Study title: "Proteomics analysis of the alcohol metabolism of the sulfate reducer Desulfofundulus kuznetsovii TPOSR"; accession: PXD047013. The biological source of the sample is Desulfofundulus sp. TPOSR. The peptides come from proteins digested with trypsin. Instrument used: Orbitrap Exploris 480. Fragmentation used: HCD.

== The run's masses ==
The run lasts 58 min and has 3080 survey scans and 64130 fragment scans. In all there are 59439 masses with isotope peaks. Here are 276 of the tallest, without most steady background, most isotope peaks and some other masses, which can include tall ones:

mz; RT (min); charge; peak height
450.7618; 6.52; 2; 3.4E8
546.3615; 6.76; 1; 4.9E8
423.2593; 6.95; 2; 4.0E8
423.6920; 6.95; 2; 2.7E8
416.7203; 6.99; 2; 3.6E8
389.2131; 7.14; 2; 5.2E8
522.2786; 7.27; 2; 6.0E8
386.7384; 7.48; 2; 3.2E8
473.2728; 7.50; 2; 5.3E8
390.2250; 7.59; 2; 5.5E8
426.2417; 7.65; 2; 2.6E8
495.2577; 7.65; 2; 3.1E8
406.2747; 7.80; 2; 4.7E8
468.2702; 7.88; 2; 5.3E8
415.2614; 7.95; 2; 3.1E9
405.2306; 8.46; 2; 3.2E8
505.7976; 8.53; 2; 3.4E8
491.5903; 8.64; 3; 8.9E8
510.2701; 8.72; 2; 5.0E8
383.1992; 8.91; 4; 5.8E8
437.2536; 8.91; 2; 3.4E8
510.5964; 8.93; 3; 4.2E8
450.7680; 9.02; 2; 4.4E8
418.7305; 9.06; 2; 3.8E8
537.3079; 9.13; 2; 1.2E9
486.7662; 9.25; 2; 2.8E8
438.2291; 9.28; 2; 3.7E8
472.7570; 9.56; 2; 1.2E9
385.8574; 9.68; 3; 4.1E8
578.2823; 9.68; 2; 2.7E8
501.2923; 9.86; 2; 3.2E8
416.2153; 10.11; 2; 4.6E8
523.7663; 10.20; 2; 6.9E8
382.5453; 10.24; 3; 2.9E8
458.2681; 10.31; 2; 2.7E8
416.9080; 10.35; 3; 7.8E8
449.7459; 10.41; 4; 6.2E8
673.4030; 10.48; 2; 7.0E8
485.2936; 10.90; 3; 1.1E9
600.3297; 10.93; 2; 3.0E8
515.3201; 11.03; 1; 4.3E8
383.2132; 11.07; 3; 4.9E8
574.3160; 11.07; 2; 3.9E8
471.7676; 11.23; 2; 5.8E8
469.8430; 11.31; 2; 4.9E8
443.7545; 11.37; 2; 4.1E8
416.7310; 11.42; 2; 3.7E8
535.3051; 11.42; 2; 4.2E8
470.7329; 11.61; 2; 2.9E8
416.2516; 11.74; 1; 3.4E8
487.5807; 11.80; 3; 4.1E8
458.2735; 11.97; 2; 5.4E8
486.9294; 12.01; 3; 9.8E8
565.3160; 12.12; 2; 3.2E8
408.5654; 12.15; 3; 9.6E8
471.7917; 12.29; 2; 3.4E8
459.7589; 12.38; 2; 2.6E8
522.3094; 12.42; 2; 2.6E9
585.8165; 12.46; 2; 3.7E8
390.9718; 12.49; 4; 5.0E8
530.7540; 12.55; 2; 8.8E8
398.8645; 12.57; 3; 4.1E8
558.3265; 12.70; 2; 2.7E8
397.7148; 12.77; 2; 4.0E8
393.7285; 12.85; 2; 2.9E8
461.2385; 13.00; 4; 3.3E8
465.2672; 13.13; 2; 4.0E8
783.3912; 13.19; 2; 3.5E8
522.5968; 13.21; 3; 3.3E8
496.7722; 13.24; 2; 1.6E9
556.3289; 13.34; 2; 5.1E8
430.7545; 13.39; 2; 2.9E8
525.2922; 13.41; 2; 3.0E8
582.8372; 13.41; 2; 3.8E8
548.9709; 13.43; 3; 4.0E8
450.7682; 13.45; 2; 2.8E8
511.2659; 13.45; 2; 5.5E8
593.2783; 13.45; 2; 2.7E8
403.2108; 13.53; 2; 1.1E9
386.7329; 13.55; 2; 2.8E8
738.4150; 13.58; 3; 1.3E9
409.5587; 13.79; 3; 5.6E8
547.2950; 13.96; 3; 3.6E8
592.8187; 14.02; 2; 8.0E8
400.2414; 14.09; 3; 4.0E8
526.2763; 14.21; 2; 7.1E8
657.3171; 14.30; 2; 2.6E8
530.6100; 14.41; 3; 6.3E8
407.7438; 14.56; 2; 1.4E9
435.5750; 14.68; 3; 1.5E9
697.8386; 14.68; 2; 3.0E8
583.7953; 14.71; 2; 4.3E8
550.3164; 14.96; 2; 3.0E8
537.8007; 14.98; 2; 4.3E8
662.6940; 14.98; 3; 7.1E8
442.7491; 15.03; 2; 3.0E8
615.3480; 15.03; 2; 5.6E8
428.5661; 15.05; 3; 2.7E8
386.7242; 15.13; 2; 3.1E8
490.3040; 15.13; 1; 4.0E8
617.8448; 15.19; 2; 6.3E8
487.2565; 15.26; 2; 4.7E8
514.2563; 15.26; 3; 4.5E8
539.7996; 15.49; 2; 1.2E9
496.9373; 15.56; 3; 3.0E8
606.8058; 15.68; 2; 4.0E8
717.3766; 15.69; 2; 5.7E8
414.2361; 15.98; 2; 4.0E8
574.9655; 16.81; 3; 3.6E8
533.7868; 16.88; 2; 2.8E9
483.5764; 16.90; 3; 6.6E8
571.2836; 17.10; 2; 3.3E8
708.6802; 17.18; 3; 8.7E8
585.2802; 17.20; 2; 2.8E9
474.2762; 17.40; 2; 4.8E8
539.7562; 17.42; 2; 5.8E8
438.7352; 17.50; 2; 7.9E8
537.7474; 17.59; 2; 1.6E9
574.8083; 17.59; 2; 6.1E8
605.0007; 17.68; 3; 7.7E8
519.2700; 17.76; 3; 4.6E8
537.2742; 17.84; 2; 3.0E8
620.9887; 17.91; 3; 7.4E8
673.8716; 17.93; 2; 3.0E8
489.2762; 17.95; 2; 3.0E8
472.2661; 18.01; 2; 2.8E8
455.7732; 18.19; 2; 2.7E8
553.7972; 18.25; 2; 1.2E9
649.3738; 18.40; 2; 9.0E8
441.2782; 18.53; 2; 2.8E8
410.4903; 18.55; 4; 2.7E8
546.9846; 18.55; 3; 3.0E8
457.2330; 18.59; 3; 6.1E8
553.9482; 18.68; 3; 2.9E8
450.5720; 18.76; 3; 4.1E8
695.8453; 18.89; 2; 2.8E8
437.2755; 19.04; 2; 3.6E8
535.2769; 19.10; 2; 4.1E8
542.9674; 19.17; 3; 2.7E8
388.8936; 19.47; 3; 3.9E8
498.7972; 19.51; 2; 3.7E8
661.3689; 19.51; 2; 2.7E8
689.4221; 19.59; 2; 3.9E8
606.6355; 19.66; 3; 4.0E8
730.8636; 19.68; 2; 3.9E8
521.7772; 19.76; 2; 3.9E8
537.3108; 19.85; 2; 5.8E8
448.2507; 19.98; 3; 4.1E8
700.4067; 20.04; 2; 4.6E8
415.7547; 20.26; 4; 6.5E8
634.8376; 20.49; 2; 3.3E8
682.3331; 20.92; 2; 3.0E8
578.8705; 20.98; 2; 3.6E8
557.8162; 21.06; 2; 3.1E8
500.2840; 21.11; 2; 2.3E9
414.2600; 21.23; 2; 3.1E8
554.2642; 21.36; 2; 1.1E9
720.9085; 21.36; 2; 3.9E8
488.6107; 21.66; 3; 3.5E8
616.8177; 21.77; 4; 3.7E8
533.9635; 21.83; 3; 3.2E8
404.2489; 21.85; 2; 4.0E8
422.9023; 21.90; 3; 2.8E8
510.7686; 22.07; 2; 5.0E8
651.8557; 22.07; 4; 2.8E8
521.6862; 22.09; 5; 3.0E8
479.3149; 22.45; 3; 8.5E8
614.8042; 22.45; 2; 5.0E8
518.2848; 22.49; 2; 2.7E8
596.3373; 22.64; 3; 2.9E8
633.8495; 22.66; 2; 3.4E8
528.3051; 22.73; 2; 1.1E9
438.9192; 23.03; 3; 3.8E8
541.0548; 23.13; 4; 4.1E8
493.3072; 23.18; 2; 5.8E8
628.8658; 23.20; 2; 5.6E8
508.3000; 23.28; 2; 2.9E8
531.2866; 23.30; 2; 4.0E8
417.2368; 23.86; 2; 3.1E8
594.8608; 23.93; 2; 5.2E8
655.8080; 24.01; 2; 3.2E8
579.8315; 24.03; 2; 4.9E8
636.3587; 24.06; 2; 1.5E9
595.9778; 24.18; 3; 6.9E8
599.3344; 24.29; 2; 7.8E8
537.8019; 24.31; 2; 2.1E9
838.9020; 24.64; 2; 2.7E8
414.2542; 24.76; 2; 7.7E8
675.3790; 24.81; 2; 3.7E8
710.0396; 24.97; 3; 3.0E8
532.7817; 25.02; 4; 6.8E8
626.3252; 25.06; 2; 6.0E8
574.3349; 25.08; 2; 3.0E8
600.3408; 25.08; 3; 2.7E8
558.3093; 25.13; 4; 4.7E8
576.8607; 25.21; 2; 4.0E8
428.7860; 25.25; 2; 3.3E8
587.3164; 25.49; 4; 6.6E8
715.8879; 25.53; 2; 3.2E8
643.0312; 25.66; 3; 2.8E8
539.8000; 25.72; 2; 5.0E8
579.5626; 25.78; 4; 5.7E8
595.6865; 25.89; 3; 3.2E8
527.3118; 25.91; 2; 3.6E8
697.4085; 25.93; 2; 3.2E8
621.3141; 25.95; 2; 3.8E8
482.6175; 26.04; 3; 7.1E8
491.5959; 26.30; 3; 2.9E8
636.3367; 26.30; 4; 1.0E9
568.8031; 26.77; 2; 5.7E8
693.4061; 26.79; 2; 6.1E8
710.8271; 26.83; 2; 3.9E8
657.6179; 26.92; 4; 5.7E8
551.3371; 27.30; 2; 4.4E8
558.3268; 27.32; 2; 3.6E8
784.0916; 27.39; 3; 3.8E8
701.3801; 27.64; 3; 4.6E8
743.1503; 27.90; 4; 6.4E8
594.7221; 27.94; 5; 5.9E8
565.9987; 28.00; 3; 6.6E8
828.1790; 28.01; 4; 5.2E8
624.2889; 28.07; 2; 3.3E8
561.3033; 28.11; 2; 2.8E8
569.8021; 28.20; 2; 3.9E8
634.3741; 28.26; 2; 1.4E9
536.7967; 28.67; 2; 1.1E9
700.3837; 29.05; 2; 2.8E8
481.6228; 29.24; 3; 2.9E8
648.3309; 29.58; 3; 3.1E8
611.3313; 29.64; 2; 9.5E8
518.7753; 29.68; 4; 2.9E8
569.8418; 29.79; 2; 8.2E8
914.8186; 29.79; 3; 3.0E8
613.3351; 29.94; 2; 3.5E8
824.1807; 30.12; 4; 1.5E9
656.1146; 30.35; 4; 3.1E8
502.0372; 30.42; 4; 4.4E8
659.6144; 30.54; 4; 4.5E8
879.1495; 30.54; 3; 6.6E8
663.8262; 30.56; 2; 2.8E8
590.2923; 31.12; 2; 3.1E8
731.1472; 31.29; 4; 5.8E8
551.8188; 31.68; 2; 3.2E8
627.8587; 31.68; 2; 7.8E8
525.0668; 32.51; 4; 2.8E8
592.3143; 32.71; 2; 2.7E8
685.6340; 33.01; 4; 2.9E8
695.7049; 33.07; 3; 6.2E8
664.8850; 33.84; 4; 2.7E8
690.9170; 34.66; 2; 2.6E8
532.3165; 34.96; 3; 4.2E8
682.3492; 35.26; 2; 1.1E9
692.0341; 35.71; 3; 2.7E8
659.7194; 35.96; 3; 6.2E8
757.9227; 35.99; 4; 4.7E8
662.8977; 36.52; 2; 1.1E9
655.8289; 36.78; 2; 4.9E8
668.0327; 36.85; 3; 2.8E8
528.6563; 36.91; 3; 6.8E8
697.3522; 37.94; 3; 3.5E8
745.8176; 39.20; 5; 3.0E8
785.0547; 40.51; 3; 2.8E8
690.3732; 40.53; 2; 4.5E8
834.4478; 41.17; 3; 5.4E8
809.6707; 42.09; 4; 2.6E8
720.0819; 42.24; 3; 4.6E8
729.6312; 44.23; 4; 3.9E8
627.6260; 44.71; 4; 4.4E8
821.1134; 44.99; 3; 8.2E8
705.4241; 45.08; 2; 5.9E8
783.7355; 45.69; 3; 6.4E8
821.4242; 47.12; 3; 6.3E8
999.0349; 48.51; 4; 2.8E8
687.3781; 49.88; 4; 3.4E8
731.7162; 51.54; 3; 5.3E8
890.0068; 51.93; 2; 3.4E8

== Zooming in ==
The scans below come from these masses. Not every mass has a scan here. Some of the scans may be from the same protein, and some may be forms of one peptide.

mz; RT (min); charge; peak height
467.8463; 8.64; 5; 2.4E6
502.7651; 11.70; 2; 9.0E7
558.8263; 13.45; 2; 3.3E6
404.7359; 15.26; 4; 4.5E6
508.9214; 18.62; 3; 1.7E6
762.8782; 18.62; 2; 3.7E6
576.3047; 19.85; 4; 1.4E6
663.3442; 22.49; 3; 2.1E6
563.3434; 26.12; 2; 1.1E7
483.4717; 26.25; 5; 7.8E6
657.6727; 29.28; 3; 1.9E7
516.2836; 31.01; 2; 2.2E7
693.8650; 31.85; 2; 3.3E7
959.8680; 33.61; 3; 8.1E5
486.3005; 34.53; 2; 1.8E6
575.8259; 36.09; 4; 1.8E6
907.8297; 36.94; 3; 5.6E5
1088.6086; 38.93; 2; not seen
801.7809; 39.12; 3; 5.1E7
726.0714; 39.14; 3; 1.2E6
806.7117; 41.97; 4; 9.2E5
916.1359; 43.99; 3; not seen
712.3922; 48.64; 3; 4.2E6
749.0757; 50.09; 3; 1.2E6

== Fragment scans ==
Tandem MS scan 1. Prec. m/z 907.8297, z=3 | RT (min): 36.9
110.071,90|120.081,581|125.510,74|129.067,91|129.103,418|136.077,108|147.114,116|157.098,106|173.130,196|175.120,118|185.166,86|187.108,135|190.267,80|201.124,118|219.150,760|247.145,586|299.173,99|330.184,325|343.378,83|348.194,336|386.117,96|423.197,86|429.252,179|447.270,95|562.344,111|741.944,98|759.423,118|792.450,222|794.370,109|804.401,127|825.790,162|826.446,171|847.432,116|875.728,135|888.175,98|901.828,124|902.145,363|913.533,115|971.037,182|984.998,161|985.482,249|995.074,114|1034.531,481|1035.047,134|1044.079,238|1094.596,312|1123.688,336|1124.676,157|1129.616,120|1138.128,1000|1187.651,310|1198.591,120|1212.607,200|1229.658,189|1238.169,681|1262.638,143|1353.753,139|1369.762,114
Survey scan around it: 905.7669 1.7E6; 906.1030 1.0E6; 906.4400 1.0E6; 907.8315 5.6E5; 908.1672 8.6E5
Plausible peptides:
1. FVTVSTFDEITKTEPEKS(fo)LLAPLK (0.30)
Peak labels: 120.081 F immonium | 129.103 y(1)-H2O | 147.114 y(1) | 173.130 internal VT-CO | 187.108 internal VS | 201.124 internal VT | 219.150 a(2) | 247.145 b(2) | 330.184 b(3)-H2O | 348.194 b(3) | 429.252 b(4)-H2O | 447.270 b(4) | 562.344 y(10)^2 | 825.790 y(22)^3 | 901.828 precursor-H2O^3 | 902.145 precursor-NH3^3 | 1034.531 b(18)^2 | 1044.079 y(18)^2 | 1094.596 y(19)^2 | 1123.688 y(10) | 1129.616 y(20)-NH3^2 | 1138.128 y(20)^2 | 1187.651 y(21)^2 | 1229.658 y(22)-NH3^2 | 1238.169 y(22)^2 | 1353.753 y(12)

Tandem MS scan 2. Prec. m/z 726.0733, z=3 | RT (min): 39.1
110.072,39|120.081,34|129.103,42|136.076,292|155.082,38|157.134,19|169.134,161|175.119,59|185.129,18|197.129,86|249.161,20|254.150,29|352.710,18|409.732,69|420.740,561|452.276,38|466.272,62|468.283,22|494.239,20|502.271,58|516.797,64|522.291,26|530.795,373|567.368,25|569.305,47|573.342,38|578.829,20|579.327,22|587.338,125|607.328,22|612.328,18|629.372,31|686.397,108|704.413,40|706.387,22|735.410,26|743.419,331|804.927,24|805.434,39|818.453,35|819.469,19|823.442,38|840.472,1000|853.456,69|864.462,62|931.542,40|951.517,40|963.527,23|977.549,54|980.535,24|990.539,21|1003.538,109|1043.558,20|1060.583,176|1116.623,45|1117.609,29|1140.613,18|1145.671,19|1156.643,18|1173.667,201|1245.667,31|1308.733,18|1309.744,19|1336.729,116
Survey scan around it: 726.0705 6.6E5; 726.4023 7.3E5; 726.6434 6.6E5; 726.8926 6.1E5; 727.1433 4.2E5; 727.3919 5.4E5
Plausible peptides:
1. PVGTLVHNLELYPGGGGQLVR (0.99)
Peak labels: 110.072 H immonium | 136.076 Y immonium | 155.082 internal PG | 169.134 a(2) | 175.119 y(1) | 197.129 b(2) | 254.150 b(3) | 352.710 b(7)^2 | 409.732 b(8)^2 | 420.740 y(9)^2 | 466.272 b(9)^2 | 468.283 b(5) | 494.239 internal HNLE | 502.271 y(10)^2 | 530.795 b(10)^2 | 578.829 b(11)-NH3^2 | 579.327 b(11)-NH3^2 13C | 587.338 b(11)^2 | 629.372 y(6) | 686.397 y(7) | 704.413 b(7) | 743.419 y(8) | 805.434 y(15)^2 | 818.453 b(8) | 823.442 y(9)-NH3 | 840.472 y(9) | 931.542 b(9) | 990.539 y(19)^2 | 1003.538 y(10) | 1043.558 b(10)-NH3 | 1060.583 b(10) | 1116.623 y(11) | 1145.671 a(11) | 1156.643 b(11)-NH3 | 1173.667 b(11) | 1245.667 y(12) | 1308.733 a(12) | 1309.744 a(12) 13C | 1336.729 b(12)

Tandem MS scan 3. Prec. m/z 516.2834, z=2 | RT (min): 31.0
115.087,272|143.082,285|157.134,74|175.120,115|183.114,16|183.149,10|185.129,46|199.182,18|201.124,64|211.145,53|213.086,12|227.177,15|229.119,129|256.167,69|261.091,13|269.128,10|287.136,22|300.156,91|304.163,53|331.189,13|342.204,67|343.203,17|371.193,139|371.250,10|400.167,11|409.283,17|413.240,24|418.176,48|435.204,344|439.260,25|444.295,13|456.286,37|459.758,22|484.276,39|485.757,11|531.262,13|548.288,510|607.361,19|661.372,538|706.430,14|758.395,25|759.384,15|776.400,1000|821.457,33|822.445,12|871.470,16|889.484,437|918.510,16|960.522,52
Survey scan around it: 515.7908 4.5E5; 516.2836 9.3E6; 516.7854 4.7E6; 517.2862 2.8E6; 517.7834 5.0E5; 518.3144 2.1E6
Plausible peptides:
1. AALDLIMER (0.99)
Peak labels: 115.087 a(2) | 143.082 b(2) | 157.134 internal AL-CO | 175.120 y(1) | 185.129 internal AL | 199.182 internal LI-CO | 201.124 internal LD-CO | 227.177 internal LI | 229.119 internal LD | 256.167 b(3) | 261.091 internal ME | 287.136 y(2)-NH3 | 300.156 internal ALD | 304.163 y(2) | 331.189 y(5)^2 | 342.204 internal LDL | 371.193 b(4) | 413.240 internal ALDL | 418.176 y(3)-NH3 | 435.204 y(3) | 456.286 a(5) | 484.276 b(5) | 531.262 y(4)-NH3 | 548.288 y(4) | 661.372 y(5) | 758.395 y(6)-H2O | 776.400 y(6) | 871.470 y(7)-H2O | 889.484 y(7) | 960.522 y(8)

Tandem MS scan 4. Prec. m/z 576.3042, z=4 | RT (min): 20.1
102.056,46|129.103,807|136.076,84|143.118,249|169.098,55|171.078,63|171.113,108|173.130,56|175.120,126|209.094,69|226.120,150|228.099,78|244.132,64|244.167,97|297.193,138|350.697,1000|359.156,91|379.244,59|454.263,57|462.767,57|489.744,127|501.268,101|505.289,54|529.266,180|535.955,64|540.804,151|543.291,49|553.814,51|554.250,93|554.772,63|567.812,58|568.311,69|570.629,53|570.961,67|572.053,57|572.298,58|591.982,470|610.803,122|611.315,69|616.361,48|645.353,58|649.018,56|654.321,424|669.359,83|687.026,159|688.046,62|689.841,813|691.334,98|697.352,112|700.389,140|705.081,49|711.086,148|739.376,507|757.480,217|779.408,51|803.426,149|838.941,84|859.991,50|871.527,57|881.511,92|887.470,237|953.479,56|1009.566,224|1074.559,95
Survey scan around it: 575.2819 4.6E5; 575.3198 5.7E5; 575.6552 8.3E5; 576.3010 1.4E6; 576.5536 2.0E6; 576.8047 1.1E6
Plausible peptides:
1. DKDGIPAKVASIEYDPNRSAR (0.99)
Peak labels: 102.056 E immonium | 136.076 Y immonium | 143.118 internal GI-CO | 169.098 internal PA | 171.078 b(3)-H2O^2 | 171.113 internal GI | 175.120 y(1) | 226.120 b(2)-H2O | 244.132 b(2) | 297.193 internal PAK | 350.697 y(6)^2 | 359.156 b(3) | 462.767 b(9)^2 | 489.744 y(8)^2 | 501.268 a(5) | 529.266 b(5) | 535.955 y(14)^3 | 572.053 precursor-NH3^4 | 591.982 y(16)^3 | 610.803 y(10)^2 | 654.321 y(11)^2 | 669.359 a(7) | 687.026 y(19)^3 | 689.841 y(12)^2 | 697.352 b(7) | 700.389 y(6) | 739.376 y(13)^2 | 803.426 y(14)^2 | 838.941 y(15)^2 | 887.470 y(16)^2

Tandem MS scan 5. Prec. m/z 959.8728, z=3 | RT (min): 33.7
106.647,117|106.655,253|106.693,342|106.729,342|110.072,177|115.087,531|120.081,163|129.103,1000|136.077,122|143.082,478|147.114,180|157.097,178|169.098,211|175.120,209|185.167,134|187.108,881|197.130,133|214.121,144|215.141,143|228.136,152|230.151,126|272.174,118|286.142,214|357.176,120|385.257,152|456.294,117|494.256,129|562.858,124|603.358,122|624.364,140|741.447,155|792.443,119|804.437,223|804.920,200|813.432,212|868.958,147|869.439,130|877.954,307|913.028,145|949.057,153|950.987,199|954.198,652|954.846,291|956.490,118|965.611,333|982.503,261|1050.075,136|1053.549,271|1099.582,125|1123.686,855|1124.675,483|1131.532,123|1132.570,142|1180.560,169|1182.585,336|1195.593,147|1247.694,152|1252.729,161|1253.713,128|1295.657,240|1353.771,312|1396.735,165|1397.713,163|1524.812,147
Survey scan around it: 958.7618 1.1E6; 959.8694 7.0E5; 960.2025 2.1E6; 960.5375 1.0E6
Plausible peptides:
1. RFVTVSTFDEITKTEPEKSLLVPLK (0.90)
Peak labels: 120.081 F immonium | 129.103 y(1)-H2O | 147.114 y(1) | 385.257 y(7)^2 | 603.358 b(5) | 741.447 y(13)^2 | 804.437 b(14)-H2O^2 | 804.920 b(14)-NH3^2 | 813.432 b(14)^2 | 868.958 b(15)-H2O^2 | 869.439 b(15)-NH3^2 | 877.954 b(15)^2 | 913.028 y(16)^2 | 954.198 precursor-NH3^3 | 982.503 b(17)-NH3^2 | 1053.549 b(9) | 1182.585 b(10) | 1252.729 y(11) | 1295.657 b(11) | 1396.735 b(12) | 1524.812 b(13)

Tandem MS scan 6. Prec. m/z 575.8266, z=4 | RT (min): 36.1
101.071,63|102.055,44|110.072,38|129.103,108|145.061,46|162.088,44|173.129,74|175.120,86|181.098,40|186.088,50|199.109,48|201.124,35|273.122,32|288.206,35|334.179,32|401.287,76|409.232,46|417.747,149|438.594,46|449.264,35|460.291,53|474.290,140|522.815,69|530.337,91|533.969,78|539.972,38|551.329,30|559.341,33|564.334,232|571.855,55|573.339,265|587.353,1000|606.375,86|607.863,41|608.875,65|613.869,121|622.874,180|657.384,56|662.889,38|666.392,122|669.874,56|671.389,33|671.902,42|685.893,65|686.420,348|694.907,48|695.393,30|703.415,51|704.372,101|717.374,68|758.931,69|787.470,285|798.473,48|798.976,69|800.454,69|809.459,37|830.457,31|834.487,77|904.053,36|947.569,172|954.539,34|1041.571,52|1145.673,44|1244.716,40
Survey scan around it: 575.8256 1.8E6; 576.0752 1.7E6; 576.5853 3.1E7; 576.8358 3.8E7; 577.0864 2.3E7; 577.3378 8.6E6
Plausible peptides:
1. GAQ(deam)GGYILAREPGKITVGEIIR selected as M+1 (0.70)
2. GAQGGYILAREPGKITVGEIIR selected as M+2 (0.20)
Peak labels for the first candidate: 101.071 a(2) | 102.055 E immonium | 175.120 y(1) | 288.206 y(2) | 334.179 internal GYI | 401.287 y(3) | 530.337 y(4) | 551.329 y(15)^3 | 587.353 y(5) | 686.420 y(6) | 787.470 y(7)

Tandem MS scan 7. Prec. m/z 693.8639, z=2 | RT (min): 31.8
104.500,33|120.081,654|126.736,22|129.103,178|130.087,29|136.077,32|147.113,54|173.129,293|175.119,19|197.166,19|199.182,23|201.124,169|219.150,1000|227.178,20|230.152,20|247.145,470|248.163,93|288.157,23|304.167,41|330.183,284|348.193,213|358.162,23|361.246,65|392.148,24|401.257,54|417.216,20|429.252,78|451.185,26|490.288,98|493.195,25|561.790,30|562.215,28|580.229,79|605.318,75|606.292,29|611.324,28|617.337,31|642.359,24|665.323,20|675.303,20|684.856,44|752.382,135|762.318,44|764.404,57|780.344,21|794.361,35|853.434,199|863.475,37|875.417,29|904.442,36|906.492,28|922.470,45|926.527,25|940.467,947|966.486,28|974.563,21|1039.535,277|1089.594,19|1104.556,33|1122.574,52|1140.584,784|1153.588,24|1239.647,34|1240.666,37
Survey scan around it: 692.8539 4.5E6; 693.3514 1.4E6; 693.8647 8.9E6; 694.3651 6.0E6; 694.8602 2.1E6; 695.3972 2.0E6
Plausible peptides:
1. FVTVSTFDEITK (0.99)
Peak labels: 120.081 F immonium | 129.103 y(1)-H2O | 130.087 y(1)-NH3 | 147.113 y(1) | 173.129 internal VT-CO | 201.124 internal VT | 219.150 a(2) | 230.152 y(2)-H2O | 247.145 b(2) | 248.163 y(2) | 288.157 internal TVS | 330.183 b(3)-H2O | 348.193 b(3) | 358.162 internal DEI | 361.246 y(3) | 392.148 internal FDE | 429.252 b(4)-H2O | 451.185 internal STFD | 490.288 y(4) | 493.195 internal TFDE | 561.790 y(10)-H2O^2 | 605.318 y(5) | 611.324 y(11)-H2O^2 | 617.337 b(6)-H2O | 684.856 precursor-H2O^2 | 752.382 y(6) | 764.404 b(7)-H2O | 853.434 y(7) | 940.467 y(8) | 1039.535 y(9) | 1122.574 y(10)-H2O | 1140.584 y(10) | 1239.647 y(11)

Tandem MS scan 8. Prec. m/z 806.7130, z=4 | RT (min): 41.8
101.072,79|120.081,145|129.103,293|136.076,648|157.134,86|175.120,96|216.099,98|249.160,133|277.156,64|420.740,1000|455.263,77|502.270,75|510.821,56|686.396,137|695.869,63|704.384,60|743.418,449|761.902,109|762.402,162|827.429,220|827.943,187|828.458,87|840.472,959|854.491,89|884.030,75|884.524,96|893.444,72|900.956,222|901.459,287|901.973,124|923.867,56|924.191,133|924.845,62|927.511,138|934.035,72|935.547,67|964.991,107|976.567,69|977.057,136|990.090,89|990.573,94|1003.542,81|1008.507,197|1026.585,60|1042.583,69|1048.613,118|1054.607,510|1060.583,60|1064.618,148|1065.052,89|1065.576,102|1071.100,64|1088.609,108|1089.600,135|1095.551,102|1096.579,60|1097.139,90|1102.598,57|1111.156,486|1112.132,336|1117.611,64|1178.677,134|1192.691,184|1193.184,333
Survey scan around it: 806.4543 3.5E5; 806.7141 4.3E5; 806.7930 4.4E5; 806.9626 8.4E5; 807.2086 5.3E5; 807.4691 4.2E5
Against scan 2, this peptide measures about 1047.62 Da heavier. Shared peaks include scan 2's y(1), y(7), y(8), y(9), y(9)^2, y(10) and y(10)^2. Shifted by that mass, divided by the ion's charge: that scan's b(9)^2 to 990.090 (b(19)^2 here), b(10)^2 to 1054.607 (b(20)^2 here), b(11)^2 to 1111.156 (b(21)^2 here).
Plausible peptides:
1. VGNALPLRNIPVGTLVHNLELYPGGGGQLVR (0.90)
Peak labels: 101.072 Q immonium | 129.103 a(2) | 136.076 Y immonium | 175.120 y(1) | 249.160 internal LY-CO | 277.156 internal LY | 420.740 y(9)^2 | 455.263 b(5) | 502.270 y(10)^2 | 686.396 y(7) | 743.418 y(8) | 840.472 y(9) | 923.867 y(26)^3 | 935.547 b(9) | 990.090 b(19)^2 | 1003.542 y(10) | 1048.613 b(10) | 1054.607 b(20)^2 | 1088.609 y(21)^2 | 1111.156 b(21)^2 | 1192.691 b(22)^2 | 1193.184 b(22)^2 13C

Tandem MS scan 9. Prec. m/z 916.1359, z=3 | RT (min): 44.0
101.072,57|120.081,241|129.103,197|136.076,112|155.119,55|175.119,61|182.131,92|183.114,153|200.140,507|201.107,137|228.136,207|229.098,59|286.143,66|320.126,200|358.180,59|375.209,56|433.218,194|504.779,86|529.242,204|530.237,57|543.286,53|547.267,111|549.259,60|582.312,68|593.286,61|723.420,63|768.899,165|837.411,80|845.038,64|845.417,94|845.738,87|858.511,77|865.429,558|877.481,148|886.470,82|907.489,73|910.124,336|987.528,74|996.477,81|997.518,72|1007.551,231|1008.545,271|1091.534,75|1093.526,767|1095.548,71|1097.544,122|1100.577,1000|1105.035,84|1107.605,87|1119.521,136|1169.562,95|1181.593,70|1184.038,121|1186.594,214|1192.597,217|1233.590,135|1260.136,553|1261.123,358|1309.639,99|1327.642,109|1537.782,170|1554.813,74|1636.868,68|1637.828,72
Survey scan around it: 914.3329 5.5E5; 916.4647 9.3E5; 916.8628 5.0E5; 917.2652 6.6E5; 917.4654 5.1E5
Plausible peptides:
1. QVFGDPEGLRAVGLDVPMPGELMYR (0.90)
Peak labels: 101.072 a(1) | 120.081 F immonium | 136.076 Y immonium | 175.119 y(1) | 200.140 a(2) | 228.136 b(2) | 286.143 internal GLD | 320.126 internal FGD | 358.180 b(3)-NH3 | 375.209 b(3) | 433.218 y(7)^2 | 529.242 b(5)-H2O | 530.237 b(5)-NH3 | 547.267 y(9)^2 | 582.312 y(4) | 768.899 b(15)-H2O^2 | 865.429 y(7) | 910.124 precursor-H2O^3 | 987.528 y(18)^2 | 996.477 y(8) | 1093.526 y(9) | 1100.577 y(20)^2 | 1186.594 y(22)^2 | 1192.597 y(10) | 1260.136 y(23)^2 | 1537.782 b(15)-NH3 | 1554.813 b(15) | 1636.868 b(16)-NH3

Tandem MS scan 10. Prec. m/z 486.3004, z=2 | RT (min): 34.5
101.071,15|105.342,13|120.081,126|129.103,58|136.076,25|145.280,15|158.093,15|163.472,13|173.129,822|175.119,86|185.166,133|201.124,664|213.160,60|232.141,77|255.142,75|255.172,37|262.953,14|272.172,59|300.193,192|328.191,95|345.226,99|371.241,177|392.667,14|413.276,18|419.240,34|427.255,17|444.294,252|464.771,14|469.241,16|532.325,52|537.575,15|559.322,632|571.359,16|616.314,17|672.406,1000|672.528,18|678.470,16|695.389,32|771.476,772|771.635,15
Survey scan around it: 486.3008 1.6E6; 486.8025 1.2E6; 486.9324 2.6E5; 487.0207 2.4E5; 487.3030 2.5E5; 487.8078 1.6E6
Plausible peptides:
1. SLVLDVLGR (0.99)
Peak labels: 158.093 y(1)-NH3 | 173.129 a(2) | 175.119 y(1) | 185.166 internal LV-CO | 201.124 b(2) | 213.160 internal LV | 232.141 y(2) | 300.193 b(3) | 328.191 y(6)-NH3^2 | 345.226 y(3) | 413.276 b(4) | 427.255 internal VLDV | 444.294 y(4) | 559.322 y(5) | 672.406 y(6) | 771.476 y(7)

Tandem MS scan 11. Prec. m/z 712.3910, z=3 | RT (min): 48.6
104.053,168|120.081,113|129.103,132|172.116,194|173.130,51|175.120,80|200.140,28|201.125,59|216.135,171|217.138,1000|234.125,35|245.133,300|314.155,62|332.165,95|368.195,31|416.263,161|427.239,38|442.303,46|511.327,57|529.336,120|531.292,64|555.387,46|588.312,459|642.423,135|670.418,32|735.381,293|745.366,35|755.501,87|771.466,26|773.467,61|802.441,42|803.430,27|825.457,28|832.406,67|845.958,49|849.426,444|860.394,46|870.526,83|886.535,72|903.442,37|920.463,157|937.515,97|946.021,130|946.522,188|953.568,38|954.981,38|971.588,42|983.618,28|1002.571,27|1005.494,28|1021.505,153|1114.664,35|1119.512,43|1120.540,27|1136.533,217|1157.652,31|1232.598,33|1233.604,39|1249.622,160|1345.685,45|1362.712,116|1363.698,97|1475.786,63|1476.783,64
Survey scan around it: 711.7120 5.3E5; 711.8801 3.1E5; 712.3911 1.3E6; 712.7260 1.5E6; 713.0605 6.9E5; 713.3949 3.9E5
Plausible peptides:
1. MISISKLLLDTANFGDQLR (0.99)
Peak labels: 104.053 M immonium | 120.081 F immonium | 173.130 internal IS-CO | 175.120 y(1) | 201.125 internal IS | 216.135 internal SK | 217.138 a(2) | 245.133 b(2) | 314.155 b(3)-H2O | 332.165 b(3) | 368.195 y(6)^2 | 416.263 y(3) | 427.239 b(4)-H2O | 442.303 internal ISKL | 531.292 y(4) | 588.312 y(5) | 735.381 y(6) | 773.467 b(7) | 802.441 y(14)^2 | 832.406 y(7)-NH3 | 845.958 y(15)^2 | 849.426 y(7) | 886.535 b(8) | 903.442 y(8)-NH3 | 920.463 y(8) | 937.515 y(17)-NH3^2 | 946.021 y(17)^2 | 946.522 y(17)^2 13C | 1002.571 y(18)^2 | 1021.505 y(9) | 1114.664 b(10) | 1119.512 y(10)-NH3 | 1136.533 y(10) | 1232.598 y(11)-NH3 | 1233.604 y(11)-NH3 13C | 1249.622 y(11) | 1345.685 y(12)-NH3 | 1362.712 y(12) | 1475.786 y(13) | 1476.783 y(13) 13C

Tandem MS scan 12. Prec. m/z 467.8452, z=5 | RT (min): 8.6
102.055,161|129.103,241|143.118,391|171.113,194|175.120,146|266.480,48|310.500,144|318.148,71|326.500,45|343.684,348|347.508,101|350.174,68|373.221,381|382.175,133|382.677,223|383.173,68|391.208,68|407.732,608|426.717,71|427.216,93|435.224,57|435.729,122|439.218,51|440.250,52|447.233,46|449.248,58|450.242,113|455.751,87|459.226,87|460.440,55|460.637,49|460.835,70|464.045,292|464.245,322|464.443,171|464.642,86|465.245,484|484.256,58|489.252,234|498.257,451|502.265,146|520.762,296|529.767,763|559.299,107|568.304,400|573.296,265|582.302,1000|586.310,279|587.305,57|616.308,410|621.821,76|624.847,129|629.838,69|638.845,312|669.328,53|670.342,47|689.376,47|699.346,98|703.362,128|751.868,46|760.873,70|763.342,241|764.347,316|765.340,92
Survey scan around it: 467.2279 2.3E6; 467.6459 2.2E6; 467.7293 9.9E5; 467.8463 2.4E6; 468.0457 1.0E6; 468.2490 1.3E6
Plausible peptides: unidentified
Some peaks fit a peptide that may have been co-isolated: GLM(ox)NEPTR (2+), giving 171.113 b(2) | 175.120 y(1) | 318.148 b(3) | 373.221 y(3) | 502.265 y(4) | 616.308 y(5) | 763.342 y(6)

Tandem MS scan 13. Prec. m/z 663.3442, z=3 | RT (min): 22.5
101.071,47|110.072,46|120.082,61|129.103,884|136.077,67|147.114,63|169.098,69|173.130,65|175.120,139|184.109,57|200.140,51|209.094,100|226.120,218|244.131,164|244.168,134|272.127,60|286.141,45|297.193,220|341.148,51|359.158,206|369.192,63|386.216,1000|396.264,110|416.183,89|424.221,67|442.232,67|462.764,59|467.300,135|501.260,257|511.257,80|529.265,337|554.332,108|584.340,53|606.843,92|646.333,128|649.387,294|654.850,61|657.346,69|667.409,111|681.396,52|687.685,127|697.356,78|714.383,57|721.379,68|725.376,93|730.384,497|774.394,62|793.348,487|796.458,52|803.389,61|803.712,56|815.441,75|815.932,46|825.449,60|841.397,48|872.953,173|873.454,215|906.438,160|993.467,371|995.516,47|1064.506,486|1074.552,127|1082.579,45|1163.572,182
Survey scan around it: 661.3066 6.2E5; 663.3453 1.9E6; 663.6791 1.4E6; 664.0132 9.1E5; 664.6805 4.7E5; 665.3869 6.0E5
Against scan 4, the neutral mass is about 314.18 Da lighter. Shared peaks include that scan's b(2), b(3), b(5), b(7), b(9)^2 and y(1). Moved by the same mass, divided by the ion's charge: that scan's y(6) to 386.216 (y(3) here), y(14)^2 to 646.333 (y(11)^2 here), y(16)^2 to 730.384 (y(13)^2 here).
Plausible peptides:
1. DKDGIPAKVASIEYDPNR (0.99)
Peak labels: 136.077 Y immonium | 169.098 internal PA | 175.120 y(1) | 200.140 internal AK | 226.120 b(2)-H2O | 244.131 b(2) | 286.141 internal DGI | 297.193 internal PAK | 341.148 b(3)-H2O | 359.158 b(3) | 369.192 y(3)-NH3 | 386.216 y(3) | 396.264 internal PAKV | 416.183 b(4) | 462.764 b(9)^2 | 467.300 internal PAKVA | 511.257 b(5)-H2O | 529.265 b(5) | 554.332 internal PAKVAS | 646.333 y(11)^2 | 657.346 precursor-H2O^3 | 697.356 b(7) | 721.379 y(13)-H2O^2 | 730.384 y(13)^2 | 793.348 y(6) | 815.441 y(15)^2 | 825.449 b(8) | 872.953 y(16)^2 | 873.454 y(16)^2 13C | 906.438 y(7) | 993.467 y(8) | 1064.506 y(9) | 1082.579 b(11) | 1163.572 y(10)

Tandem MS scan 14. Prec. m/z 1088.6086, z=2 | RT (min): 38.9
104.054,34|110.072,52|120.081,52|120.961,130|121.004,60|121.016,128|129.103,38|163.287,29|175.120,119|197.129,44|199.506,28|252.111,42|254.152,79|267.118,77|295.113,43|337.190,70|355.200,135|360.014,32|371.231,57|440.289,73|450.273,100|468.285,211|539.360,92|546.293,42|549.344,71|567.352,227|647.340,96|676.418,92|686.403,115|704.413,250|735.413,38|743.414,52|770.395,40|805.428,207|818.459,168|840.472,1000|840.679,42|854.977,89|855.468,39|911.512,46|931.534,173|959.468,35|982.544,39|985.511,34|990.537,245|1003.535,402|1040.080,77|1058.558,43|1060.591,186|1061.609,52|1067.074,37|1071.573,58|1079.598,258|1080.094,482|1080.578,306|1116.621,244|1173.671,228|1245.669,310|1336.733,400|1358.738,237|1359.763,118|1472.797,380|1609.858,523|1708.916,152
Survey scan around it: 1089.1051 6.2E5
The same neutral mass as scan 2, in a different charge state and at about the same time. Shared peaks include scan 2's y(7), y(8), y(9), y(10), y(11), y(12), y(15)^2 and y(19)^2.
Plausible peptides:
1. PVGTLVHNLELYPGGGGQLVR (0.99)
Peak labels: 110.072 H immonium | 175.120 y(1) | 197.129 b(2) | 252.111 internal HN | 254.152 b(3) | 337.190 b(4)-H2O | 355.200 b(4) | 371.231 internal VGTL | 440.289 a(5) | 450.273 b(5)-H2O | 468.285 b(5) | 539.360 a(6) | 549.344 b(6)-H2O | 567.352 b(6) | 676.418 a(7) | 686.403 y(7) | 704.413 b(7) | 743.414 y(8) | 805.428 y(15)^2 | 818.459 b(8) | 840.472 y(9) | 854.977 y(16)^2 | 911.512 y(17)^2 | 931.534 b(9) | 990.537 y(19)^2 | 1003.535 y(10) | 1040.080 y(20)^2 | 1060.591 b(10) | 1079.598 precursor-H2O^2 | 1080.094 precursor-NH3^2 | 1116.621 y(11) | 1173.671 b(11) | 1245.669 y(12) | 1336.733 b(12) | 1358.738 y(13) | 1472.797 y(14) | 1609.858 y(15) | 1708.916 y(16)

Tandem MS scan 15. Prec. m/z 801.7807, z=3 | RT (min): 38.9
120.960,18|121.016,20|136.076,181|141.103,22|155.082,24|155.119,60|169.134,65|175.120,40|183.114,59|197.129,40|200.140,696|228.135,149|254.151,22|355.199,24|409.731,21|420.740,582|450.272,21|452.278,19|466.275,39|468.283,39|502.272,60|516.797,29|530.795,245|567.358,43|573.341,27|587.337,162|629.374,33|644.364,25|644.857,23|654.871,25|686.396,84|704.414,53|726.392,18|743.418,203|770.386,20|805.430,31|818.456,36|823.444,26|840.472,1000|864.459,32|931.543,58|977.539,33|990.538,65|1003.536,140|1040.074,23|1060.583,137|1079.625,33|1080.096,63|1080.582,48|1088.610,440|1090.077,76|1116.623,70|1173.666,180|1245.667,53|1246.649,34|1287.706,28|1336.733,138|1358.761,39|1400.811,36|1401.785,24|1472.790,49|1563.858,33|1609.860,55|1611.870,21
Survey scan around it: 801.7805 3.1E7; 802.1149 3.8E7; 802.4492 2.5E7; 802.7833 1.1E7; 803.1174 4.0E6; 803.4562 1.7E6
Compared with scan 14, the neutral mass is about 227.12 Da heavier. Recurring here: scan 14's y(11), y(12), y(13), y(14), y(15), y(15)^2, y(19)^2 and y(20)^2. Moved by the same mass: scan 14's b(7) to 931.543 (b(9) here), b(10) to 1287.706 (b(12) here), b(11) to 1400.811 (b(13) here), b(12) to 1563.858 (b(14) here).
Plausible peptides:
1. NIPVGTLVHNLELYPGGGGQLVR (0.99)
Peak labels: 136.076 Y immonium | 155.082 internal PG | 169.134 internal PV-CO | 175.120 y(1) | 197.129 internal PV | 200.140 a(2) | 228.135 b(2) | 254.151 internal PVG | 355.199 internal PVGT | 420.740 y(9)^2 | 466.275 b(9)^2 | 468.283 internal PVGTL | 502.272 y(10)^2 | 629.374 y(6) | 644.364 b(12)^2 | 686.396 y(7) | 726.392 y(8)-NH3 | 743.418 y(8) | 805.430 y(15)^2 | 823.444 y(9)-NH3 | 840.472 y(9) | 931.543 b(9) | 990.538 y(19)^2 | 1003.536 y(10) | 1040.074 y(20)^2 | 1080.096 y(21)-NH3^2 | 1088.610 y(21)^2 | 1116.623 y(11) | 1245.667 y(12) | 1287.706 b(12) | 1358.761 y(13) | 1400.811 b(13) | 1472.790 y(14) | 1563.858 b(14) | 1609.860 y(15)

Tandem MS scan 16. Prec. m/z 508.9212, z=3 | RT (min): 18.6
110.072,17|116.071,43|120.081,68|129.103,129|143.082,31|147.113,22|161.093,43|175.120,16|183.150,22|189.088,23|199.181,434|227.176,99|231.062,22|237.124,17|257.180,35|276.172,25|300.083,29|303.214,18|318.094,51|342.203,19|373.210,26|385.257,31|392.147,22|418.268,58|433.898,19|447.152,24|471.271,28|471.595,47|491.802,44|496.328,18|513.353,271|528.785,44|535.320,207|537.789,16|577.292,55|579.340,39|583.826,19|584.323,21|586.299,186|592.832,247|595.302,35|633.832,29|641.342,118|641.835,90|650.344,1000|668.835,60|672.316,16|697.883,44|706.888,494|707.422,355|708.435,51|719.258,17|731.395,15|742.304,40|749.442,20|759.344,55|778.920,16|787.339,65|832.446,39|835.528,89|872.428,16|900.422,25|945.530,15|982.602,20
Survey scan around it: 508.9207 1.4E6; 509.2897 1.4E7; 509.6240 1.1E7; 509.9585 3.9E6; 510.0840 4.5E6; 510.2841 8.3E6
Plausible peptides:
1. STFDEITKTEPEK (0.90)
Peak labels: 120.081 F immonium | 129.103 y(1)-H2O | 147.113 y(1) | 161.093 a(2) | 189.088 b(2) | 373.210 y(3) | 528.785 y(9)-H2O^2 | 537.789 y(9)^2 | 586.299 y(10)-H2O^2 | 595.302 y(10)^2 | 668.835 y(11)^2 | 731.395 y(6) | 832.446 y(7) | 945.530 y(8)

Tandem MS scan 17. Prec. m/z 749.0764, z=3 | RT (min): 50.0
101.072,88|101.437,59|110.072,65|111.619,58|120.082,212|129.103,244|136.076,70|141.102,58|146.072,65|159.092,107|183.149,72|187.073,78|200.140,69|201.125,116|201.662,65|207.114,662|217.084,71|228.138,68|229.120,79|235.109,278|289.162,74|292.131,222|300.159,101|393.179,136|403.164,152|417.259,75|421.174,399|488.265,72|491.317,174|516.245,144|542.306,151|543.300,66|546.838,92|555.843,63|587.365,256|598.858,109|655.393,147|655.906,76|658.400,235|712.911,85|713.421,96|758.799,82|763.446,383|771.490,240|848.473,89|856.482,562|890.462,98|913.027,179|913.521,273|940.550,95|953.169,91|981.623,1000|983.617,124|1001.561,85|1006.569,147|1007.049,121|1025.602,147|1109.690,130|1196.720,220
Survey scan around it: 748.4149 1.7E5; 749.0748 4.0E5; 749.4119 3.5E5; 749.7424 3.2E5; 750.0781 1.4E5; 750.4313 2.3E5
Plausible peptides:
1. SFGEIWTDLSQPILAGLKNR (0.99)
Peak labels: 101.072 Q immonium | 120.082 F immonium | 159.092 W immonium | 187.073 internal GE | 201.125 internal LS | 207.114 a(2) | 217.084 internal TD | 229.120 internal DL | 235.109 b(2) | 289.162 y(2) | 292.131 b(3) | 300.159 internal GEI | 393.179 a(4) | 403.164 b(4)-H2O | 417.259 y(3) | 421.174 b(4) | 491.317 y(9)^2 | 516.245 b(5)-H2O | 546.838 y(10)-NH3^2 | 587.365 y(5) | 598.858 y(11)^2 | 658.400 y(6) | 712.911 y(13)^2 | 763.446 y(14)^2 | 771.490 y(7) | 856.482 y(15)^2 | 913.027 y(16)^2 | 913.521 y(16)^2 13C | 981.623 y(9) | 1109.690 y(10) | 1196.720 y(11)

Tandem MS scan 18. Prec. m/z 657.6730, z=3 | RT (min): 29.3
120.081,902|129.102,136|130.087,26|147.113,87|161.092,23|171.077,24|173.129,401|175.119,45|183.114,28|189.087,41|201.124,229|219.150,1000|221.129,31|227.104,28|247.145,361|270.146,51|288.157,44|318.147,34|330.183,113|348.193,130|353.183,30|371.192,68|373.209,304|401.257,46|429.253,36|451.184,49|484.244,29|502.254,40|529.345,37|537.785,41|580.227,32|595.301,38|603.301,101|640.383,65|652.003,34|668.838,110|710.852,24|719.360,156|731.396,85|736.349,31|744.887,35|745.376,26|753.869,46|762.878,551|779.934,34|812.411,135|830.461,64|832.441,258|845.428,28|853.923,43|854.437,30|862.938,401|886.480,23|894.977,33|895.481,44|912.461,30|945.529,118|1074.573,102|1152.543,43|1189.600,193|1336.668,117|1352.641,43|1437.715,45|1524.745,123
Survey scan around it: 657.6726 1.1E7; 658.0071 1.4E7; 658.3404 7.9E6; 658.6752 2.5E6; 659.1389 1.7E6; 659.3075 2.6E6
Relative to scan 16, the neutral mass is about 446.26 Da heavier. Recurring here: scan 16's y(1), y(3), y(6), y(7), y(8), y(9)^2, y(10)^2 and y(11)^2.
Plausible peptides:
1. FVTVSTFDEITKTEPEK (0.99)
Peak labels: 120.081 F immonium | 129.102 y(1)-H2O | 130.087 y(1)-NH3 | 147.113 y(1) | 161.092 internal ST-CO | 171.077 internal ST-H2O | 173.129 internal VT-CO | 183.114 internal VT-H2O | 189.087 internal ST | 201.124 internal VT | 219.150 a(2) | 227.104 internal EP | 247.145 b(2) | 270.146 internal TVS-H2O | 288.157 internal TVS | 330.183 b(3)-H2O | 348.193 b(3) | 373.209 y(3) | 429.253 b(4)-H2O | 451.184 internal STFD | 484.244 y(4)-H2O | 502.254 y(4) | 537.785 y(9)^2 | 595.301 y(10)^2 | 603.301 y(5) | 652.003 precursor-NH3^3 | 668.838 y(11)^2 | 710.852 y(12)-NH3^2 | 719.360 y(12)^2 | 731.396 y(6) | 753.869 y(13)-H2O^2 | 762.878 y(13)^2 | 812.411 y(14)^2 | 832.441 y(7) | 853.923 y(15)-H2O^2 | 862.938 y(15)^2 | 945.529 y(8) | 1074.573 y(9) | 1189.600 y(10) | 1336.668 y(11) | 1437.715 y(12) | 1524.745 y(13)

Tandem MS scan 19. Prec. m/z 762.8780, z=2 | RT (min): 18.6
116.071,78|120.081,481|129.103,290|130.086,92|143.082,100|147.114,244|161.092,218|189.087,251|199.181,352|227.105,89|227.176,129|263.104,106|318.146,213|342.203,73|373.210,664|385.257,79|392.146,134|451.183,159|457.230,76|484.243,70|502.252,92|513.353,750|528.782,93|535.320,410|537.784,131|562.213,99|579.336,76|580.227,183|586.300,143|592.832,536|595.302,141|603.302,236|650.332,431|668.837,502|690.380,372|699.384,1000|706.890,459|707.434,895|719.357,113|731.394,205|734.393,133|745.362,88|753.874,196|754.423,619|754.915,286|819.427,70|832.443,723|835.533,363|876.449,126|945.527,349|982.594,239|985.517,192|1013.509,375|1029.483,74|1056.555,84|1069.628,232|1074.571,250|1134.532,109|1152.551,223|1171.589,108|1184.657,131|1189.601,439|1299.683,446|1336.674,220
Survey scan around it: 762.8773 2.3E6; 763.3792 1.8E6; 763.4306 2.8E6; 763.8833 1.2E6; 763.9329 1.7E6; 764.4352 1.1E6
Same neutral mass as scan 16, in a different charge state and at about the same time. The peaks in common include scan 16's y(1), y(3), y(6), y(7), y(8), y(9)^2, y(10)^2 and y(11)^2.
Plausible peptides:
1. STFDEITKTEPEK (0.99)
Peak labels: 120.081 F immonium | 129.103 y(1)-H2O | 130.086 y(1)-NH3 | 147.114 y(1) | 161.092 a(2) | 189.087 b(2) | 227.105 internal EP | 263.104 internal FD | 318.146 b(3)-H2O | 373.210 y(3) | 392.146 internal FDE | 451.183 b(4) | 484.243 y(4)-H2O | 502.252 y(4) | 528.782 y(9)-H2O^2 | 537.784 y(9)^2 | 562.213 b(5)-H2O | 580.227 b(5) | 586.300 y(10)-H2O^2 | 595.302 y(10)^2 | 603.302 y(5) | 668.837 y(11)^2 | 719.357 y(12)^2 | 731.394 y(6) | 753.874 precursor-H2O^2 | 832.443 y(7) | 945.527 y(8) | 1056.555 y(9)-H2O | 1074.571 y(9) | 1134.532 b(10)-H2O | 1152.551 b(10) | 1171.589 y(10)-H2O | 1189.601 y(10) | 1336.674 y(11)

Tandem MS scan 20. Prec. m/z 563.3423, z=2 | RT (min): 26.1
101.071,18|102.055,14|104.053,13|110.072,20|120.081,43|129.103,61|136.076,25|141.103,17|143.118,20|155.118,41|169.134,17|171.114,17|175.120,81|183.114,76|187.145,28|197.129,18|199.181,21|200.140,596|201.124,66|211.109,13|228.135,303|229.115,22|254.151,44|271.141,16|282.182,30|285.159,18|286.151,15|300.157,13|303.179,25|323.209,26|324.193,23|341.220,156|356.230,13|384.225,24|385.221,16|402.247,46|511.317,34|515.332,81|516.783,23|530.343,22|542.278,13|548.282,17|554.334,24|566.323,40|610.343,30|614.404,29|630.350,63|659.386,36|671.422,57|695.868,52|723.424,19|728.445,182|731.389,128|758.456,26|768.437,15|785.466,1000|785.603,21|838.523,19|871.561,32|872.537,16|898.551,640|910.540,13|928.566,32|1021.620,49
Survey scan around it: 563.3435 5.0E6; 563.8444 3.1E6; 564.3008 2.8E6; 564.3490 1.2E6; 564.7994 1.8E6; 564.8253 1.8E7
Plausible peptides:
1. NLLGGGVIVQR (0.99)
Peak labels: 101.071 Q immonium | 143.118 internal LG-CO | 171.114 internal LG | 175.120 y(1) | 200.140 a(2) | 211.109 b(2)-NH3 | 228.135 b(2) | 271.141 internal GGGV | 285.159 internal LGGG | 286.151 y(2)-NH3 | 303.179 y(2) | 323.209 b(3)-H2O | 324.193 b(3)-NH3 | 341.220 b(3) | 385.221 y(3)-NH3 | 402.247 y(3) | 515.332 y(4) | 554.334 precursor-H2O^2 | 614.404 y(5) | 671.422 y(6) | 728.445 y(7) | 768.437 y(8)-NH3 | 785.466 y(8) | 898.551 y(9)

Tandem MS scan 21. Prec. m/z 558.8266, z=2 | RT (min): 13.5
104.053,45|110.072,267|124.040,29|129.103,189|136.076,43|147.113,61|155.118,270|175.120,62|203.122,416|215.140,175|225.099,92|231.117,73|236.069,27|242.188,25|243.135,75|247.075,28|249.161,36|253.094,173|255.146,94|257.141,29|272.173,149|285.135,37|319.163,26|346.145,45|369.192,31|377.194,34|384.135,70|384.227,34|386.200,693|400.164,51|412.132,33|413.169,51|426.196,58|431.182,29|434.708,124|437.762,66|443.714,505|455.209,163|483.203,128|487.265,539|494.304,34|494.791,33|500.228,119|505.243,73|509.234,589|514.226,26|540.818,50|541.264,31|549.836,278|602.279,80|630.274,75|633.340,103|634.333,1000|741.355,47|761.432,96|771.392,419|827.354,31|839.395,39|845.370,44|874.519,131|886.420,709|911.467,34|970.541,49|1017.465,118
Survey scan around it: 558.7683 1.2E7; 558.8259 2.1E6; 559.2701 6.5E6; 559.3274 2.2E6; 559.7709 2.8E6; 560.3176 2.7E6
Plausible peptides:
1. EILKKWGDK (0.90)
Peak labels: 129.103 y(1)-H2O | 147.113 y(1) | 215.140 a(2) | 243.135 b(2) | 319.163 y(3) | 437.762 y(7)^2 | 494.304 y(8)^2 | 505.243 y(4) | 633.340 y(5) | 761.432 y(6) | 874.519 y(7) | 970.541 b(8)
Probable second peptide in the scan: VMDHFTNPR (2+), giving 175.120 y(1) | 231.117 b(2) | 272.173 y(2) | 346.145 b(3) | 483.203 b(4) | 487.265 y(4) | 630.274 b(5) | 634.333 y(5) | 771.392 y(6) | 886.420 y(7) | 1017.465 y(8)

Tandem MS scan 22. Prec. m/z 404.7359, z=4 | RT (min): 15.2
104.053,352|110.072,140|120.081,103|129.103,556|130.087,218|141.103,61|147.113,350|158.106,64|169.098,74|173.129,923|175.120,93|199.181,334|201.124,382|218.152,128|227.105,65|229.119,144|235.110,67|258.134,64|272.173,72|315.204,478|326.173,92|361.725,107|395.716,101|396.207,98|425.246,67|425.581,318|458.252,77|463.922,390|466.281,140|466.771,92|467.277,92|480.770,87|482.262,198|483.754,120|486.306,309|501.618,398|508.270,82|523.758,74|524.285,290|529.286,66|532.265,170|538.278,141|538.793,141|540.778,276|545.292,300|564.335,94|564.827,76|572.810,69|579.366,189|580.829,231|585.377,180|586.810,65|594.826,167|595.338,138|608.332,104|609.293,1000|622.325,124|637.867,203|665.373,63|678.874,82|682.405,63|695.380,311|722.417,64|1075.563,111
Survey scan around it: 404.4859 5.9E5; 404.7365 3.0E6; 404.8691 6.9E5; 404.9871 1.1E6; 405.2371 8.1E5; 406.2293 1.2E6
Plausible peptides:
1. IIDFKRDKDGIPAK (0.99)
Peak labels: 120.081 F immonium | 129.103 y(1)-H2O | 130.087 y(1)-NH3 | 147.113 y(1) | 158.106 y(3)^2 | 199.181 a(2) | 201.124 y(2)-NH3 | 218.152 y(2) | 315.204 y(3) | 425.581 y(11)^3 | 463.922 y(12)^3 | 501.618 y(13)^3 | 564.335 y(10)^2 | 594.826 b(10)^2 | 637.867 y(11)^2 | 695.380 y(12)^2

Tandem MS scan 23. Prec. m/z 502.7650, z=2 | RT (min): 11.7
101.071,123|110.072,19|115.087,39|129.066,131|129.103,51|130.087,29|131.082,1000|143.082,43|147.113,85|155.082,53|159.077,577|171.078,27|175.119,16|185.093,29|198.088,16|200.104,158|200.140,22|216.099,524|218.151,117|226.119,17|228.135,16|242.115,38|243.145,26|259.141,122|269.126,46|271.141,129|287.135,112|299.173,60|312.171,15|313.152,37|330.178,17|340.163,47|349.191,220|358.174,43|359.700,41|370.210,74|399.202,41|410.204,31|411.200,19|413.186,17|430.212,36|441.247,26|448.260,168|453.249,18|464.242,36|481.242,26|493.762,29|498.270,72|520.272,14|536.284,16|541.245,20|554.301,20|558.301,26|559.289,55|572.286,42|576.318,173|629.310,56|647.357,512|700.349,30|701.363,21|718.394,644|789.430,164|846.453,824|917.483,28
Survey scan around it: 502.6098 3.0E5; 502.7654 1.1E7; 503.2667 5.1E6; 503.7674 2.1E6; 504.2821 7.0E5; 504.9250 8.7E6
Plausible peptides:
1. SAGAAAQVMAK (0.99)
Peak labels: 101.071 Q immonium | 115.087 internal AA-CO | 129.066 internal AG | 129.103 y(1)-H2O | 130.087 y(1)-NH3 | 131.082 a(2) | 143.082 internal AA | 147.113 y(1) | 159.077 b(2) | 198.088 b(3)-H2O | 200.104 internal AQ | 200.140 y(2)-H2O | 216.099 b(3) | 218.151 y(2) | 228.135 internal QV | 259.141 a(4) | 269.126 b(4)-H2O | 271.141 internal AAQ | 287.135 b(4) | 299.173 internal AQV | 330.178 a(5) | 340.163 b(5)-H2O | 349.191 y(3) | 358.174 b(5) | 359.700 y(7)^2 | 370.210 internal AAQV | 411.200 b(6)-H2O | 430.212 internal AQVM | 448.260 y(4) | 493.762 precursor-H2O^2 | 559.289 y(5)-NH3 | 576.318 y(5) | 647.357 y(6) | 701.363 y(7)-NH3 | 718.394 y(7) | 789.430 y(8) | 846.453 y(9) | 917.483 y(10)

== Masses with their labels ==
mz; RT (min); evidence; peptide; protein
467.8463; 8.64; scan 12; not assigned; -
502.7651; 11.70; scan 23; SAGAAAQVMAK; rplB
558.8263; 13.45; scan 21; EILKKWGDK; FAD-dependent protein C-terminal domain-containing protein (A0A1M6D481)
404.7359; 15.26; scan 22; IIDFKRDKDGIPAK; rplB
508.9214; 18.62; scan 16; STFDEITKTEPEK; rplB
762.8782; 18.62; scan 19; STFDEITKTEPEK; rplB
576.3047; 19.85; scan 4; DKDGIPAKVASIEYDPNRSAR; rplB
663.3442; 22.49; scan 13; DKDGIPAKVASIEYDPNR; rplB
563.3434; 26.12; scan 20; NLLGGGVIVQR; FAD-dependent protein C-terminal domain-containing protein (A0A1M6D481)
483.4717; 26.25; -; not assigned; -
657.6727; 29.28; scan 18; FVTVSTFDEITKTEPEK; rplB
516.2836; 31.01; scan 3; AALDLIMER; Mycofactocin maturase MftC (A0A1M6L758)
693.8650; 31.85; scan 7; FVTVSTFDEITK; rplB
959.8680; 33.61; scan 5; RFVTVSTFDEITKTEPEKSLLVPLK; rplB
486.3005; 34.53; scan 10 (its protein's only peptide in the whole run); SLVLDVLGR; CoA ester lyase (A0A6N7IQM2) (rests on one peptide)
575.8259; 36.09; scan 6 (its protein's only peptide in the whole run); GAQ(deam)GGYILAREPGKITVGEIIR selected as M+1 (uncertain); Transcriptional regulator, BadM/Rrf2 family (A0A1M6IDG7) (rests on one peptide)
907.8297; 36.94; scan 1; FVTVSTFDEITKTEPEKS(fo)LLAPLK (only a guess); a variant or close relative of rplB, if the peptide is right
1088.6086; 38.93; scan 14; PVGTLVHNLELYPGGGGQLVR; rplB
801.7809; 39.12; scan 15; NIPVGTLVHNLELYPGGGGQLVR; rplB
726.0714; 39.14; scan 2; PVGTLVHNLELYPGGGGQLVR; rplB
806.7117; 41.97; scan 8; VGNALPLRNIPVGTLVHNLELYPGGGGQLVR; rplB
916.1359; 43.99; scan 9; QVFGDPEGLRAVGLDVPMPGELMYR; Energy-coupling factor transporter ATP-binding protein EcfA2 (A0A1M6GAQ0)
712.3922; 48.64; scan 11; MISISKLLLDTANFGDQLR; Mycofactocin maturase MftC (A0A1M6L758)
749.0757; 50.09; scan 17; SFGEIWTDLSQPILAGLKNR; Mycofactocin maturase MftC (A0A1M6L758)

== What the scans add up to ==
- Scans 2, 4, 5, 7, 8, 13, 14, 15, 16, 18, 19, 22 and 23: 11 peptides of Large ribosomal subunit protein uL2 (rplB, A0A1M6G831, Desulfofundulus thermosubterraneus). These scans cover residues 14-38, 64-90 and 126-167 of its 274 residues. Scan 1 may belong here too.
- Scans 3, 11 and 17: 3 peptides of Mycofactocin maturase MftC (SAMN02745219_03069, A0A1M6L758, Desulfofundulus thermosubterraneus). These scans cover residues 1-19, 232-240 and 323-342 of its 391 residues.
- Scans 20 and 21: 2 peptides of FAD-dependent protein C-terminal domain-containing protein (SAMN02745219_00819, A0A1M6D481, Desulfofundulus thermosubterraneus). These scans cover residues 331-341 and 457-465 of its 465 residues.